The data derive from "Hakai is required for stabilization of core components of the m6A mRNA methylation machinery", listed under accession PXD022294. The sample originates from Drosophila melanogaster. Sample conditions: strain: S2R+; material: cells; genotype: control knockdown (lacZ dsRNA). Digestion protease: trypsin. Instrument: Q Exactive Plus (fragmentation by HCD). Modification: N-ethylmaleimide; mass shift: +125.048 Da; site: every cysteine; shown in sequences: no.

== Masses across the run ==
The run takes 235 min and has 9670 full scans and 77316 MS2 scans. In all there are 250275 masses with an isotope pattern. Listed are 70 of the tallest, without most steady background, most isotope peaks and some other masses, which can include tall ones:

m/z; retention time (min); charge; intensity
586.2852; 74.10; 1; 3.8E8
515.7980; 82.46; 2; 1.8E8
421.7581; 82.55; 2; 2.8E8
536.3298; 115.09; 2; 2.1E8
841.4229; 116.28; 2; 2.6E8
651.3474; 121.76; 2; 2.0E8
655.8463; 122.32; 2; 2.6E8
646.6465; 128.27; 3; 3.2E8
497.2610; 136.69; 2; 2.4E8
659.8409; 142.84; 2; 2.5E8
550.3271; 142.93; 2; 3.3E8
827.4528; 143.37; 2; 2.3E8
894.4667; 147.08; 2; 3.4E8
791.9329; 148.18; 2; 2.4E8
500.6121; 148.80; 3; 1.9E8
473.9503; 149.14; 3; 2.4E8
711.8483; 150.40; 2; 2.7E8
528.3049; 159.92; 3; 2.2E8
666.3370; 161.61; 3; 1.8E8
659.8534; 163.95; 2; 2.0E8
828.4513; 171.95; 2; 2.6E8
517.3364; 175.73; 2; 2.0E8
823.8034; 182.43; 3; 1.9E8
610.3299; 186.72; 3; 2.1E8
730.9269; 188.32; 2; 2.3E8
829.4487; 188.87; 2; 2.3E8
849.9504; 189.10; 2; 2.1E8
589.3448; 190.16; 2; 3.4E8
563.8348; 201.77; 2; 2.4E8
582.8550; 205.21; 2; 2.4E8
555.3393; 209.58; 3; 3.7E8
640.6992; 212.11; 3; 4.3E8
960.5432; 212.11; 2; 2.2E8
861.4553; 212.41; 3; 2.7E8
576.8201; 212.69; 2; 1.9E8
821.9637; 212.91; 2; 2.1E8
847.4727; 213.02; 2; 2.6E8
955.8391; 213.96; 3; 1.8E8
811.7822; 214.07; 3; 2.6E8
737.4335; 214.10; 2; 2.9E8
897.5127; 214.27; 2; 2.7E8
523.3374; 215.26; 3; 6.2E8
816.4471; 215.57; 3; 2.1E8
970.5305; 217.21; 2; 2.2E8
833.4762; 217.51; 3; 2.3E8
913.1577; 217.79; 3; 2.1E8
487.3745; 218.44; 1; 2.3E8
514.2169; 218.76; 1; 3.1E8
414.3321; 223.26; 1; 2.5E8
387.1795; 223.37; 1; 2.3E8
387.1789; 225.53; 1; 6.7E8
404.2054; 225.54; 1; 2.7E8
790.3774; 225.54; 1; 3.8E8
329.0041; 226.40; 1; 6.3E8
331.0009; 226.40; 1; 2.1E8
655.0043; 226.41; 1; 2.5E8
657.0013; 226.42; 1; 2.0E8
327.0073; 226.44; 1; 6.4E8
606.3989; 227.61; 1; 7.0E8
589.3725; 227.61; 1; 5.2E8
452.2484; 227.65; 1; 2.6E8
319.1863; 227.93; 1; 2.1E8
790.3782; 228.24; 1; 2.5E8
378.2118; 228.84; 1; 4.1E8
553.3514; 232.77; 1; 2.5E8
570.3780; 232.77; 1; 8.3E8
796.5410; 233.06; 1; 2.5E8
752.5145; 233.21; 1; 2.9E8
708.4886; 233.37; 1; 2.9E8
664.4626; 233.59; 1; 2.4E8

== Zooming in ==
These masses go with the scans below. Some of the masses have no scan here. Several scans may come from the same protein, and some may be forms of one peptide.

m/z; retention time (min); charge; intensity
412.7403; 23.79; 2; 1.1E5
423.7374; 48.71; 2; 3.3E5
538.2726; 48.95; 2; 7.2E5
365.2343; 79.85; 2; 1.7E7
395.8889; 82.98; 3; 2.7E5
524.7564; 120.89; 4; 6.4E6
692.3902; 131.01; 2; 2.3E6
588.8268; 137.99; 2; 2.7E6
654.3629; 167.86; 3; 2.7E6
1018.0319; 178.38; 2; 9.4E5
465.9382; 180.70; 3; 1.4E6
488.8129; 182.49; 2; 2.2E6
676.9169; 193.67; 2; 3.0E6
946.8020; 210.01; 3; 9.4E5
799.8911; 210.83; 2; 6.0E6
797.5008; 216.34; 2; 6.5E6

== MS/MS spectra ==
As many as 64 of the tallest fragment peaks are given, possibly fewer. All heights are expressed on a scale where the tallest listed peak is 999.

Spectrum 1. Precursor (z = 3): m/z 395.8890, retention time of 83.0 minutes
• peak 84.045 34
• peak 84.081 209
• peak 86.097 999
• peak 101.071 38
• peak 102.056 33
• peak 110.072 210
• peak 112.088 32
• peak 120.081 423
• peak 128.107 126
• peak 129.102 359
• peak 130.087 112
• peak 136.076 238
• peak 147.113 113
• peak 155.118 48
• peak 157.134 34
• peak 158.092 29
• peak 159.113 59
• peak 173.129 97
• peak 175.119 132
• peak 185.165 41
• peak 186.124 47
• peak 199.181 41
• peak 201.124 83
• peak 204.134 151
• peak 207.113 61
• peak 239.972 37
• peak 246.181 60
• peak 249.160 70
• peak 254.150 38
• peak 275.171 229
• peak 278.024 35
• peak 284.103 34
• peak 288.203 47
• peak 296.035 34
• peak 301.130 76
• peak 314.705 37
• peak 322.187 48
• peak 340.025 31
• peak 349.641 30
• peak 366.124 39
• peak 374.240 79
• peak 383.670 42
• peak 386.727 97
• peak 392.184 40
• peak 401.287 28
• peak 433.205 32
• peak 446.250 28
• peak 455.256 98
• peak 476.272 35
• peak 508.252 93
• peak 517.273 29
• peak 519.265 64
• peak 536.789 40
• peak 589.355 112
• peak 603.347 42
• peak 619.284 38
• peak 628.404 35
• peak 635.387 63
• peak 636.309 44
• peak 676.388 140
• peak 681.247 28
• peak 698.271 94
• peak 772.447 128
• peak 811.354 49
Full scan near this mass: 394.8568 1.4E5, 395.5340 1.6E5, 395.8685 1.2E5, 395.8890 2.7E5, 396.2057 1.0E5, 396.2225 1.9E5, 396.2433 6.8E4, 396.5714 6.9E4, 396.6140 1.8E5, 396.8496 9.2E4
Interpreted peaks:
ion	m/z
y1	175.119
y2	288.203
y3	401.287
y5	635.387
y6	772.447
y6²⁺	386.727
y7²⁺	455.256
y8²⁺	536.789
y1-NH3	158.092
y7-H2O²⁺	446.250
a2	249.160
internal YH	301.130
imm L/I	86.097
imm H	110.072
imm R-NH3	112.088
imm F	120.081
imm Y	136.076
Rank 1: LYHHSFLLR
Match confidence: 99%
Source protein: GH12955p (Wdr81, Q9VKD0)
Probably co-isolated: FCHANIVAGK, 3+, precursor 395.53. Ions: y1 147.113, y2 204.134, y3 275.171, y4 374.240, b5 698.271, b6 811.354

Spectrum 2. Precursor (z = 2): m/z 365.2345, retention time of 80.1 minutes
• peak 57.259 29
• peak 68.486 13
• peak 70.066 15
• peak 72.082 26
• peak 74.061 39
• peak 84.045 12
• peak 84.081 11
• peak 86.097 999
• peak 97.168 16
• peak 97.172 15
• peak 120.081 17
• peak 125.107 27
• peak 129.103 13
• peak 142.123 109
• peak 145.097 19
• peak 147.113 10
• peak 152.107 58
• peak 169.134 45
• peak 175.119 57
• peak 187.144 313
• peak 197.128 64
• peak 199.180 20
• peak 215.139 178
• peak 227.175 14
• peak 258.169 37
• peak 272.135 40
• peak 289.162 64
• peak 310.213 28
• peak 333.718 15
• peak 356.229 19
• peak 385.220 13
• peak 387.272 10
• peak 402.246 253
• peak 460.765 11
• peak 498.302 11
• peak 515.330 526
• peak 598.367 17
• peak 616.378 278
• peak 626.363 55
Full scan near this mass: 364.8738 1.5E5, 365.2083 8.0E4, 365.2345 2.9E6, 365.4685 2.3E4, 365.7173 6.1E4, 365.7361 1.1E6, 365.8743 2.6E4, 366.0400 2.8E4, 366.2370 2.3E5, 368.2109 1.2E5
Interpreted peaks:
ion	m/z
y1	175.119
y4	402.246
y5	515.330
y5²⁺	258.169
y6	616.378
b2	215.139
y4-NH3	385.220
y5-NH3	498.302
y6-H2O	598.367
b2-H2O	197.128
b3-H2O	310.213
a2	187.144
precursor-H2O²⁺	356.229
imm T	74.061
imm L/I	86.097
Rank 1: LTIGGLR
Match confidence: 35%
Other candidates: LTLGGIR (prob. 35%)
Source protein: Sticks and stones, isoform B (sns, Q0E9F2), if the peptide is right

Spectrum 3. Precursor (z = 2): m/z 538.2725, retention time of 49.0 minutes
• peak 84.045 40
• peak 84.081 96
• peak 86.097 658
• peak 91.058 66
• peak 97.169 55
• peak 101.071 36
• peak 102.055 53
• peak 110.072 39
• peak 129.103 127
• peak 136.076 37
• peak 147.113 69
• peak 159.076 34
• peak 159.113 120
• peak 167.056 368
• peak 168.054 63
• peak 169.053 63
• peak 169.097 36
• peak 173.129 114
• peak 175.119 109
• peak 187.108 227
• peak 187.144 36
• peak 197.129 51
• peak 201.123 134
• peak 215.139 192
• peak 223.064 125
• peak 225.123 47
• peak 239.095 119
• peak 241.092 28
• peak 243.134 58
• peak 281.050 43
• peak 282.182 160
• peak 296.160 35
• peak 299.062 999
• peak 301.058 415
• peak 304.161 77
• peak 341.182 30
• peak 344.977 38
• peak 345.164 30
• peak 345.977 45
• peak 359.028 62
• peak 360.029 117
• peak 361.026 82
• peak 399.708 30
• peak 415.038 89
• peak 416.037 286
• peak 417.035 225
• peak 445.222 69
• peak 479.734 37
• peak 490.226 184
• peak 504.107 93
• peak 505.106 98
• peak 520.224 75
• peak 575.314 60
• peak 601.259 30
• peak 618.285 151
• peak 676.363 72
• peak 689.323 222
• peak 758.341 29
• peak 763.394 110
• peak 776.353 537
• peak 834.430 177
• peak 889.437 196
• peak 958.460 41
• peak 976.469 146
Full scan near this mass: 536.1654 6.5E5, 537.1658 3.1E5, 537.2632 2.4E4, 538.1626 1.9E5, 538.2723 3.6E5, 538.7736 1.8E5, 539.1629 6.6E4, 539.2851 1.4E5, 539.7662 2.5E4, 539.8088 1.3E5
Interpreted peaks:
ion	m/z
y1	175.119
y2	304.161
y4	490.226
y5	618.285
y6	689.323
y6²⁺	345.164
y7	776.353
y8	889.437
y8²⁺	445.222
y9	976.469
b2	187.108
y5-NH3	601.259
y7-H2O	758.341
y9-H2O	958.460
y9-H2O²⁺	479.734
b2-H2O	169.097
b3-H2O	282.182
a2	159.113
imm E-H2O	84.045
imm L/I	86.097
imm Q	101.071
imm E	102.055
Rank 1: VSLSAQGEER
Match confidence: 99%
Source protein: Holocarboxylase synthetase, isoform C (Hcs, A0A0B4LGM5)

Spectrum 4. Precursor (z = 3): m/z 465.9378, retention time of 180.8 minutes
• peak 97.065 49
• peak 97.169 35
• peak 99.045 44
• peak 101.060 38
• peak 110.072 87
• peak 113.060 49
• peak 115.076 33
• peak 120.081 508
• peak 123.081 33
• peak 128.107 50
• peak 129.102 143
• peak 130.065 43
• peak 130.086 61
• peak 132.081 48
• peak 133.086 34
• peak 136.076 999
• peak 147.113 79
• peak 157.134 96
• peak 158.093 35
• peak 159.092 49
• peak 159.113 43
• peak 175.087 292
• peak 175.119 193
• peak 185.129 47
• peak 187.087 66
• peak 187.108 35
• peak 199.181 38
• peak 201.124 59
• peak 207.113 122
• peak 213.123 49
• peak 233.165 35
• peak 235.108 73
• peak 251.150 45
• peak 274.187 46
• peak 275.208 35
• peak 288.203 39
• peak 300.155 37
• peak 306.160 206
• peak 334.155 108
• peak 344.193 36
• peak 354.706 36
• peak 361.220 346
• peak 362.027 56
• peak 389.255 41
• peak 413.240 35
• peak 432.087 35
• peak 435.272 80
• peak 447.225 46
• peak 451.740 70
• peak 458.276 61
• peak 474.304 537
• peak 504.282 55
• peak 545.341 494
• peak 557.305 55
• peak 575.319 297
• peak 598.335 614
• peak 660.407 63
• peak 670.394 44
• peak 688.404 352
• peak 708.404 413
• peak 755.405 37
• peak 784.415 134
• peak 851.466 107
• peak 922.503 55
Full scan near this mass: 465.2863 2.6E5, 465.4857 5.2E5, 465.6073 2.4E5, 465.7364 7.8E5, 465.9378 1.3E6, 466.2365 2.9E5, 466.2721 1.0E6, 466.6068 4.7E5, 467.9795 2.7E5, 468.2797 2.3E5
Interpreted peaks:
ion	m/z
y1	175.119
y2	274.187
y3	361.220
y4	474.304
y5	545.341
y6	708.404
y6²⁺	354.706
b3	389.255
b4	504.282
b5	575.319
b6	688.404
b7	851.466
b8	922.503
y1-NH3	158.093
y3-NH3	344.193
b5-H2O	557.305
b6-H2O	670.394
a6	660.407
internal AI-CO	157.134
internal SV-CO	159.113
internal AI	185.129
internal SV	187.108
internal LS	201.124
internal YA-CO	207.113
internal YA	235.108
internal LDA	300.155
internal LDAI	413.240
internal FLDA	447.225
imm F	120.081
imm Y	136.076
Rank 1: KFLDAIYALSVR
Match confidence: 99%
Source protein: GH12955p (Wdr81, Q9VKD0)

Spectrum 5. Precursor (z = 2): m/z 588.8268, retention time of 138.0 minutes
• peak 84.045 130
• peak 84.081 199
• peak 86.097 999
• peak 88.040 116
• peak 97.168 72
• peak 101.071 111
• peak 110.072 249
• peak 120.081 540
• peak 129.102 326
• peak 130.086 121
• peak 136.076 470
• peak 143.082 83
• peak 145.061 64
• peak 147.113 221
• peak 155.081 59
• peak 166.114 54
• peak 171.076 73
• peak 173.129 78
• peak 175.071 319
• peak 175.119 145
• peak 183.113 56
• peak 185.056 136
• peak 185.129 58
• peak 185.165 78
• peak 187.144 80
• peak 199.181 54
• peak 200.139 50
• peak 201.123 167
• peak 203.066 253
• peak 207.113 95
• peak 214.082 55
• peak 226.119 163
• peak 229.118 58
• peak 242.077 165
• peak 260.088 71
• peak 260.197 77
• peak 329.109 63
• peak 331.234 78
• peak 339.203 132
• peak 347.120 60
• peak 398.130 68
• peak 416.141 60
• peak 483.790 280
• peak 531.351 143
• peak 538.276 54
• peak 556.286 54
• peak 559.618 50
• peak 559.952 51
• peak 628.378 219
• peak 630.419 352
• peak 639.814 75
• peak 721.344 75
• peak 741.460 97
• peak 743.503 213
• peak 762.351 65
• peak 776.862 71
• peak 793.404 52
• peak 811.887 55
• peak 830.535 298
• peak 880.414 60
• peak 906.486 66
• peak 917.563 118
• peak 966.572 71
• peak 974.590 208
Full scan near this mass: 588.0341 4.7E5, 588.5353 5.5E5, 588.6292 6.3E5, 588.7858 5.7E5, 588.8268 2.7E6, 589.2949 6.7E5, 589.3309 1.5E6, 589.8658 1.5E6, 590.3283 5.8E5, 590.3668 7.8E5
Interpreted peaks: none made
Rank 1: none found

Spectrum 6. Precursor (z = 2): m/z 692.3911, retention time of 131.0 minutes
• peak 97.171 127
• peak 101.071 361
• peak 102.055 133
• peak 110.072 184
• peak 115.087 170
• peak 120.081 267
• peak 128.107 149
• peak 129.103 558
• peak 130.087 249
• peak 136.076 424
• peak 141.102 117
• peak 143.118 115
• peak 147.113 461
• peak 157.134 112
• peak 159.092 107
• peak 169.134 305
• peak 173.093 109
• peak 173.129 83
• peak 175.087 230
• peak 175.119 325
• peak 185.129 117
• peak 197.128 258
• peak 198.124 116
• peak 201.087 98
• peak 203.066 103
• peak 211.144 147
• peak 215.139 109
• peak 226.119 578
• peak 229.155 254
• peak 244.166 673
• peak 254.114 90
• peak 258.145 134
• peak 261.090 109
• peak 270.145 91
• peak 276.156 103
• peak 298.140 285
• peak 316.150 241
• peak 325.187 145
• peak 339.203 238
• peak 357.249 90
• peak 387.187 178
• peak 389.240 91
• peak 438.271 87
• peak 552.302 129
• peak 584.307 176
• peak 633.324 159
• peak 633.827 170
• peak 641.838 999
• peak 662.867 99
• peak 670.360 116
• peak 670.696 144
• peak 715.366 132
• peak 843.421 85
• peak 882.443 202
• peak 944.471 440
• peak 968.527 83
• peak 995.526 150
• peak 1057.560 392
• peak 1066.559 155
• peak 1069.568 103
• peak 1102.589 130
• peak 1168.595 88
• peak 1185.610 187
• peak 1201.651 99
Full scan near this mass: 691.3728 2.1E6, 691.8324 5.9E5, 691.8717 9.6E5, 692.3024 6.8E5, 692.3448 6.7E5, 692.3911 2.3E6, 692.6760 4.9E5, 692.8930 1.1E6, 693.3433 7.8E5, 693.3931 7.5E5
Interpreted peaks: none made
Rank 1: none found
Some peaks fit a peptide that may have been co-isolated: VPQITQYYLEK, 2+, precursor 691.37. Ions: y1 147.113, b2 197.128, y2 276.156, b3 325.187, y3 389.240, b4 438.271, y4 552.302, y5 715.366, y6 843.421, y7 944.471, y8 1057.560, y9 1185.610

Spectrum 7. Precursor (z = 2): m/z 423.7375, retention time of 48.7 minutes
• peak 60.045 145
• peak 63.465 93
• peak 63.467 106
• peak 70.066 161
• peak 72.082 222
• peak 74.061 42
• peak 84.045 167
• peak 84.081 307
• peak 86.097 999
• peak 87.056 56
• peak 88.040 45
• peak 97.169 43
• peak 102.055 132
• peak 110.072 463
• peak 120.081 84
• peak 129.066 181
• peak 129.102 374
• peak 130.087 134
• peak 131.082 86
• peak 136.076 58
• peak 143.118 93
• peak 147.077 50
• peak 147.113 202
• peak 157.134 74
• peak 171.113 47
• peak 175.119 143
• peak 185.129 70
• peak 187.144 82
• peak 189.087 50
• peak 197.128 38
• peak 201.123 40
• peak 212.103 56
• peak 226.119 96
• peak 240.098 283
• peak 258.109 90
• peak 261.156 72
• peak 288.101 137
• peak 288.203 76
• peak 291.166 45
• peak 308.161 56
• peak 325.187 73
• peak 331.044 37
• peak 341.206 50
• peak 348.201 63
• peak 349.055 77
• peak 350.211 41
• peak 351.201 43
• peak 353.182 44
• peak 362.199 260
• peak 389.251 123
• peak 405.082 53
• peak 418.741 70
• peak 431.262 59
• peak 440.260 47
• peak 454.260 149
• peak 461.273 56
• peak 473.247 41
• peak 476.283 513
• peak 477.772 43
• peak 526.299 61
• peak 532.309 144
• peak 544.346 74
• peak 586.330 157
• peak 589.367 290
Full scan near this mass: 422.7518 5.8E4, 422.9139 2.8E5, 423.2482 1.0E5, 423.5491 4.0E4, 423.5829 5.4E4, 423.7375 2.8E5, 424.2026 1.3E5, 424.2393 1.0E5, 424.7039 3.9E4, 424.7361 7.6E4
Interpreted peaks:
ion	m/z
y1	175.119
y2	288.203
y3	389.251
y4	476.283
y5	589.367
b2	258.109
y6-H2O²⁺	350.211
b2-H2O	240.098
b3-H2O	353.182
a1	102.055
imm S	60.045
imm T	74.061
imm E-H2O	84.045
imm L/I	86.097
Rank 1: EQISTLR
Match confidence: 80%
Probably co-isolated: RQTSLHIAVNK, 3+, precursor 422.91. Ions: y1 147.113, y2 261.156, y4 431.262, b4 473.247, y5 544.346, b5 586.330

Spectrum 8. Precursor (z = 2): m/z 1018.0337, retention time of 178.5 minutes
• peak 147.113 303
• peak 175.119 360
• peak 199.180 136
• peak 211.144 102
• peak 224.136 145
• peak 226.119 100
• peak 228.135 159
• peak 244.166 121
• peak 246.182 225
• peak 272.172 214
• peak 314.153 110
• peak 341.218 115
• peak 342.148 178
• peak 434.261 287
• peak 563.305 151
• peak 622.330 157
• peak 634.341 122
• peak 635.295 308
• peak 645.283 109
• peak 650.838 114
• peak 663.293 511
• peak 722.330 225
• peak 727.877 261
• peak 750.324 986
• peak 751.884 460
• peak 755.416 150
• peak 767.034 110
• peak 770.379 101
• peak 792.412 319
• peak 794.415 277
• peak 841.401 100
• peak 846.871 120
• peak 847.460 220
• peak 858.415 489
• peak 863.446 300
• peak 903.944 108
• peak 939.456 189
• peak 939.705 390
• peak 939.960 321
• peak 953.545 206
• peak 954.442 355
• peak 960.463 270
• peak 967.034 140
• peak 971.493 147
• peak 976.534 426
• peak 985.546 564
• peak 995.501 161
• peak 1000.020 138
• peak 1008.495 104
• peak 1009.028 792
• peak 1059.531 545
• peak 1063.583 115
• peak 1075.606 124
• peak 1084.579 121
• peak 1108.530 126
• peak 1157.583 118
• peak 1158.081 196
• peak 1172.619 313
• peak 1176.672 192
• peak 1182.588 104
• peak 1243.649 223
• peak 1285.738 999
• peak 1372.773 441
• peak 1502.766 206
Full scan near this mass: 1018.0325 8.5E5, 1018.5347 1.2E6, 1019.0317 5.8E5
Interpreted peaks:
ion	m/z
y1	147.113
y2	246.182
y4	434.261
y5	563.305
y6	634.341
y8	792.412
y9	863.446
y10	976.534
y11	1075.606
y13	1285.738
y14	1372.773
y15²⁺	755.416
y17²⁺	847.460
b2	342.148
b5	663.293
b6	750.324
b8	960.463
b9	1059.531
b10	1172.619
b11	1243.649
b11²⁺	622.330
b12²⁺	650.838
b5-H2O	645.283
b14-H2O²⁺	727.877
a2	314.153
a5	635.295
a6	722.330
precursor-H2O²⁺	1009.028
internal LP	211.144
internal VIAG	341.218
Rank 1: CLPSHSPLVIAGTAESTVK
Match confidence: 99%
Source protein: GH12955p (Wdr81, Q9VKD0)

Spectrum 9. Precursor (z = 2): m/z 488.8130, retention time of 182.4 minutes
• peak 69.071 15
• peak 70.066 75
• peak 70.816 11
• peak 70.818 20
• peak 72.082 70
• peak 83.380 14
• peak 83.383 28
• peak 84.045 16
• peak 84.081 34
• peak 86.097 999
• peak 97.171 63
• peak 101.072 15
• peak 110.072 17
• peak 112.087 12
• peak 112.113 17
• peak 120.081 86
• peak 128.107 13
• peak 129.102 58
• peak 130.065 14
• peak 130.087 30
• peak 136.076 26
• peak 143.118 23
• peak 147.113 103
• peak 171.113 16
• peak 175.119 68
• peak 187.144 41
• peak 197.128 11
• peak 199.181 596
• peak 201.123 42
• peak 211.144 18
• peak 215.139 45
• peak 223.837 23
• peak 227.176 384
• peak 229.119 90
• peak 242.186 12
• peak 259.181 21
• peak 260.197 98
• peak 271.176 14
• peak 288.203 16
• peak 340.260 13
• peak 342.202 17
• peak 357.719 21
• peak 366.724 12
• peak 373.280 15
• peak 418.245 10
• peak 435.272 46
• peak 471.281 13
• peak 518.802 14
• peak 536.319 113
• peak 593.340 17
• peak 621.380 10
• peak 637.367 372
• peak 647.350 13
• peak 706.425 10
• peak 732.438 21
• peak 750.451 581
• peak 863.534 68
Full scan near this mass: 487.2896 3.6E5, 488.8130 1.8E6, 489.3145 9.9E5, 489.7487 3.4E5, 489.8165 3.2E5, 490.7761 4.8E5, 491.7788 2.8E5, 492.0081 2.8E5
Interpreted peaks:
ion	m/z
y1	175.119
y2	288.203
y3	435.272
y4	536.319
y5	637.367
y6	750.451
y7	863.534
b2	227.176
b3	340.260
y2-NH3	271.176
y3-NH3	418.245
y6-H2O	732.438
y6-H2O²⁺	366.724
a2	199.181
internal IT-CO	187.144
internal IT-H2O	197.128
internal IT	215.139
imm L/I	86.097
imm R-NH3	112.087
imm F	120.081
Rank 1: LLITTFLR
Match confidence: 99%
Source protein: Holocarboxylase synthetase, isoform C (Hcs, A0A0B4LGM5)

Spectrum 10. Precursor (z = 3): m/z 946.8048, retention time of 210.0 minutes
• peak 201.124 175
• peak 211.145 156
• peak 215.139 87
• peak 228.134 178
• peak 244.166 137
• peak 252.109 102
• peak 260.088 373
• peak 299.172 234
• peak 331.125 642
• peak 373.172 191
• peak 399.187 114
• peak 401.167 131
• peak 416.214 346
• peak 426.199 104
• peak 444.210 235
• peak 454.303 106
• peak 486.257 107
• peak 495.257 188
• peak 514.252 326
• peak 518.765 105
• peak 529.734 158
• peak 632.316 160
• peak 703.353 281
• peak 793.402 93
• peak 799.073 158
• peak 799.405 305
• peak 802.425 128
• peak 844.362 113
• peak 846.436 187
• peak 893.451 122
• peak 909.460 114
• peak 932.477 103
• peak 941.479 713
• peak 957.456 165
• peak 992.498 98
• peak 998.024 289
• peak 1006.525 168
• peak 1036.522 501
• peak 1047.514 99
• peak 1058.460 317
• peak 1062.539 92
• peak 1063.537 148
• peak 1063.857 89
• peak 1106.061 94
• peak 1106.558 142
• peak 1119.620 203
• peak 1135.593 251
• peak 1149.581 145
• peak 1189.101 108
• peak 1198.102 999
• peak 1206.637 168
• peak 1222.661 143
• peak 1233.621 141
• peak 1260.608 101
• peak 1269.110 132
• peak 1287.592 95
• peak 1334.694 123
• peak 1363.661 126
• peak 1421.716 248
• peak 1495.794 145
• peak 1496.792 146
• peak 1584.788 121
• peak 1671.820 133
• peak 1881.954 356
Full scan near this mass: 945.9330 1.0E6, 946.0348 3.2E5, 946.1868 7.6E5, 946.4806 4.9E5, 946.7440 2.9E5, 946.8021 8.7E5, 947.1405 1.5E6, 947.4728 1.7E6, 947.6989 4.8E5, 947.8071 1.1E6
Interpreted peaks:
ion	m/z
y4	495.257
y5	632.316
y6	703.353
y7	802.425
y9	1036.522
y9²⁺	518.765
y10	1135.593
y11	1206.637
y12	1334.694
y13	1421.716
y14	1584.788
y15	1671.820
y17	1881.954
y17²⁺	941.479
y18²⁺	998.024
y19²⁺	1062.539
y20²⁺	1106.061
y21²⁺	1149.581
y22²⁺	1198.102
y23²⁺	1233.621
b2	201.124
b4	373.172
b5	444.210
b9	844.362
b10	957.456
y22-H2O²⁺	1189.101
b5-H2O	426.199
a5	416.214
internal LP	211.145
internal SGD	260.088
internal QAV	299.172
internal SGDA	331.125
internal PSSE	401.167
internal PSSEL	514.252
y20²⁺+i	1106.558
Rank 1: ISGDAPSSELPLSYSQAVSFVAHSNFK
Match confidence: 99%
Source protein: GH12955p (Wdr81, Q9VKD0)

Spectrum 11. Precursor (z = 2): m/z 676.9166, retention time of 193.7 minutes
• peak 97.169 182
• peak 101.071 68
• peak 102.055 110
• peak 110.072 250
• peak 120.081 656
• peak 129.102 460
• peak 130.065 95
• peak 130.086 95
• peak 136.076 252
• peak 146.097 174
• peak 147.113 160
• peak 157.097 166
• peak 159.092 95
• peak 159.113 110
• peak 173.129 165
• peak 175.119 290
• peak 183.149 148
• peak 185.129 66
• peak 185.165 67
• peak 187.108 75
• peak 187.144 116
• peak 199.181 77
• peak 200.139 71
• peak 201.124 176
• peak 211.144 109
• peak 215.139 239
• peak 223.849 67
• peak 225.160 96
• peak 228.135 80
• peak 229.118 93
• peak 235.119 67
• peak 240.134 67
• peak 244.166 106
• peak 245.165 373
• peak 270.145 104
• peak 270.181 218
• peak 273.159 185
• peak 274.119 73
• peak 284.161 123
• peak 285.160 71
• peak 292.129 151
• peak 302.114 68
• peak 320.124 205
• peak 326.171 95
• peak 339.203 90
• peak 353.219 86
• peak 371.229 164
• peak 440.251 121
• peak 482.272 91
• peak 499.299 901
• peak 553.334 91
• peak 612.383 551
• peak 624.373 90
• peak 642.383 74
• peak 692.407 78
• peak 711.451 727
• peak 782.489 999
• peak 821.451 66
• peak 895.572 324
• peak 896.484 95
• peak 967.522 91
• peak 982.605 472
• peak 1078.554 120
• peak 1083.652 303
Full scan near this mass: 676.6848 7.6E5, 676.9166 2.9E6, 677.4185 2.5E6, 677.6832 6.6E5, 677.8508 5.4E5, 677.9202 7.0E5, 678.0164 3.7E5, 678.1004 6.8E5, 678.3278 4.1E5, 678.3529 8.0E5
Interpreted peaks:
ion	m/z
y1	175.119
y4	499.299
y5	612.383
y6	711.451
y7	782.489
y8	895.572
y9	982.605
y10	1083.652
b2	157.097
b3	270.181
b4	371.229
b7	642.383
y4-NH3	482.272
b4-H2O	353.219
b5-H2O	440.251
b6-H2O	553.334
b7-H2O	624.373
a2	129.102
internal SL-CO	173.129
internal LP-CO	183.149
internal LA	185.129
internal LT-CO	187.144
internal LN-CO	200.139
internal SL	201.124
internal LP	211.144
internal LT	215.139
internal LN	228.135
Rank 1: GVLTSLAVLPLNR
Match confidence: 99%
Source protein: GH12955p (Wdr81, Q9VKD0)

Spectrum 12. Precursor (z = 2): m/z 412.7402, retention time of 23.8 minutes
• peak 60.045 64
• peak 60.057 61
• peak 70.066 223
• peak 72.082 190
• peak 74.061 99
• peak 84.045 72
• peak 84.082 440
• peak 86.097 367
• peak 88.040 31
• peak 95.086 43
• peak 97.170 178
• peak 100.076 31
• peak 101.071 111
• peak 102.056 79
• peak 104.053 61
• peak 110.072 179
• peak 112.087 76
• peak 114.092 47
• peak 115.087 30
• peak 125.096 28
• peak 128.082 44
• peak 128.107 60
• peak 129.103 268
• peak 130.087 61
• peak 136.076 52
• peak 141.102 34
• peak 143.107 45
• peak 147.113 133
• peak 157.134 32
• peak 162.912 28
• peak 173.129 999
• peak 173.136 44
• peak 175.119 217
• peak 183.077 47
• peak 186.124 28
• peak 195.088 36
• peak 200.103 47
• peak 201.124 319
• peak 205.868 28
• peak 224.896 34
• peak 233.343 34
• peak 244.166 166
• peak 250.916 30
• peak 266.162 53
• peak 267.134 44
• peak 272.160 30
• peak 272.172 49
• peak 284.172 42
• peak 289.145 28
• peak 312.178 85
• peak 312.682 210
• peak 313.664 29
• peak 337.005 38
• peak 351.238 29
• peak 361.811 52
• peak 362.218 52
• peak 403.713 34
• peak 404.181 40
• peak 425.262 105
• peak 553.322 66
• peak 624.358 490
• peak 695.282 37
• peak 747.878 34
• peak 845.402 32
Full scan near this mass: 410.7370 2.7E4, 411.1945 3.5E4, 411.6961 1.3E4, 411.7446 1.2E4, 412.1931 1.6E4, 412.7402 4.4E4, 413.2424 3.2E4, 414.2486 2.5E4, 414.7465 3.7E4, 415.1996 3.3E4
Interpreted peaks:
ion	m/z
y1	175.119
y2	312.178
y3	425.262
y4	553.322
y5	624.358
y5²⁺	312.682
y6²⁺	362.218
b2	201.124
b3	272.160
a1	74.061
a2	173.129
a3	244.166
internal AQ	200.103
imm V	72.082
imm Q-NH3	84.045
imm L/I	86.097
imm Q	101.071
imm H	110.072
imm R-NH3	112.087
Rank 1: TVAQLHR
Match confidence: 95%
Source protein: GH12955p (Wdr81, Q9VKD0)

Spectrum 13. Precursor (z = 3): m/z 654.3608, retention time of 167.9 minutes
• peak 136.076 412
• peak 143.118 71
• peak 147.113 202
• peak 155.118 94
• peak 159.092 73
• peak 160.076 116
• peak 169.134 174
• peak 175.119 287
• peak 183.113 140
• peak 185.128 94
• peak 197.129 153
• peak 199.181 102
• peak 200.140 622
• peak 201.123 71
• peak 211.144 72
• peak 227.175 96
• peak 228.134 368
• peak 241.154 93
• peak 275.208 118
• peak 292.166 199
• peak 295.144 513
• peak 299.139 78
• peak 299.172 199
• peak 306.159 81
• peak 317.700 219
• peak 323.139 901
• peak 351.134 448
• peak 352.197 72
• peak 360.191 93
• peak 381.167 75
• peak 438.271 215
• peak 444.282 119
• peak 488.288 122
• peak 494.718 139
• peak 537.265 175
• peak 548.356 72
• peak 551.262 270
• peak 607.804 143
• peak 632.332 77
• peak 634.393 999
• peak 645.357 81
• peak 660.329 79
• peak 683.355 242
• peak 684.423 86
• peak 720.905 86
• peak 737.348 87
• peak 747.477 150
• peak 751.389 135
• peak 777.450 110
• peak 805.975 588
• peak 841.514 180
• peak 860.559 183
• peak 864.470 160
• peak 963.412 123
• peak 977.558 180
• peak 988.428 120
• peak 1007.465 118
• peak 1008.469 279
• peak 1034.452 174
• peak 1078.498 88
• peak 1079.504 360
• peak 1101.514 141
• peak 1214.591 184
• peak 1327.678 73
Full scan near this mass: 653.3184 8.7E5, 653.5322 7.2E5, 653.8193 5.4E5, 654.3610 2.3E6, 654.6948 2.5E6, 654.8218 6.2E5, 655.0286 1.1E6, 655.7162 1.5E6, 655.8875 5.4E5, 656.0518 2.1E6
Interpreted peaks: none made
Rank 1: no reliable match

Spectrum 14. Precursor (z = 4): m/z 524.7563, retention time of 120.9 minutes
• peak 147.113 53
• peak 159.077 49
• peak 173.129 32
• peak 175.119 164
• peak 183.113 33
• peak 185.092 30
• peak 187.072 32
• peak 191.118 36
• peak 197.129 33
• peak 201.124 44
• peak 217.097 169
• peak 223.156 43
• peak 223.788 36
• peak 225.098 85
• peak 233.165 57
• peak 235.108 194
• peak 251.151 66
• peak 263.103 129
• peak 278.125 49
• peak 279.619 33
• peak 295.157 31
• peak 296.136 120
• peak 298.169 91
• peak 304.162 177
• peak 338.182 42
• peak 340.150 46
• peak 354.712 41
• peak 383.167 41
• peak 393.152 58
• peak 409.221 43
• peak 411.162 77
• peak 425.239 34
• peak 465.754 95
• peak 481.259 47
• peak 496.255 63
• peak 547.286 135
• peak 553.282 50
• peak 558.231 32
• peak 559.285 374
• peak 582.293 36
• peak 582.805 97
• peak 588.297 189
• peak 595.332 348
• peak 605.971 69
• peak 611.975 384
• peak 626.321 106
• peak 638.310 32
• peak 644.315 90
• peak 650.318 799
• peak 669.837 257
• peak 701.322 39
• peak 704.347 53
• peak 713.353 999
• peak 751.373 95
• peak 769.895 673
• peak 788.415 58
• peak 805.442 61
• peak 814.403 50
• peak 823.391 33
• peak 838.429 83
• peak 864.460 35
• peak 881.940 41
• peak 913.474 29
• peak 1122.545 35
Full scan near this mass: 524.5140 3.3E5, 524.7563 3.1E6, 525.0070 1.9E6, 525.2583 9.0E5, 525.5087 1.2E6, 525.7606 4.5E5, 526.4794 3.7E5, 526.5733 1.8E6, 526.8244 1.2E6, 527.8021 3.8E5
Interpreted peaks: none made
Rank 1: no peptide assigned

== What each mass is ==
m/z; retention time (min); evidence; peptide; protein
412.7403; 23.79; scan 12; TVAQLHR; Wdr81
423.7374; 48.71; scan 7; EQISTLR (uncertain); -
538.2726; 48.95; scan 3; VSLSAQGEER; Hcs
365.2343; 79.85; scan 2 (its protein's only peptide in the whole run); LTIGGLR (only a guess); sns, if the peptide is right (rests on one peptide)
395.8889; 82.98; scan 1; LYHHSFLLR; Wdr81
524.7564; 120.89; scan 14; unlabelled; -
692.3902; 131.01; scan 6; unlabelled; -
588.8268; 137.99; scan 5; unlabelled; -
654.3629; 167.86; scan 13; unlabelled; -
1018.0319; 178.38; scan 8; CLPSHSPLVIAGTAESTVK; Wdr81
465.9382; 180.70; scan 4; KFLDAIYALSVR; Wdr81
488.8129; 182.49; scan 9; LLITTFLR; Hcs
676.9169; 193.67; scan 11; GVLTSLAVLPLNR; Wdr81
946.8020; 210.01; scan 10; ISGDAPSSELPLSYSQAVSFVAHSNFK; Wdr81
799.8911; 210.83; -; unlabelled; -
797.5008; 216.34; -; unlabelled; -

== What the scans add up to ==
- Scans 1, 4, 8, 10, 11 and 12: 6 peptides of GH12955p (Wdr81, Q9VKD0). These scans cover residues 90-116, 794-800, 1020-1028, 1444-1455, 1756-1774 and 1926-1938 of its 1953 residues.
- Scans 3 and 9: 2 peptides of Holocarboxylase synthetase, isoform C (Hcs, A0A0B4LGM5). These scans cover residues 127-136 and 190-197 of its 1047 residues.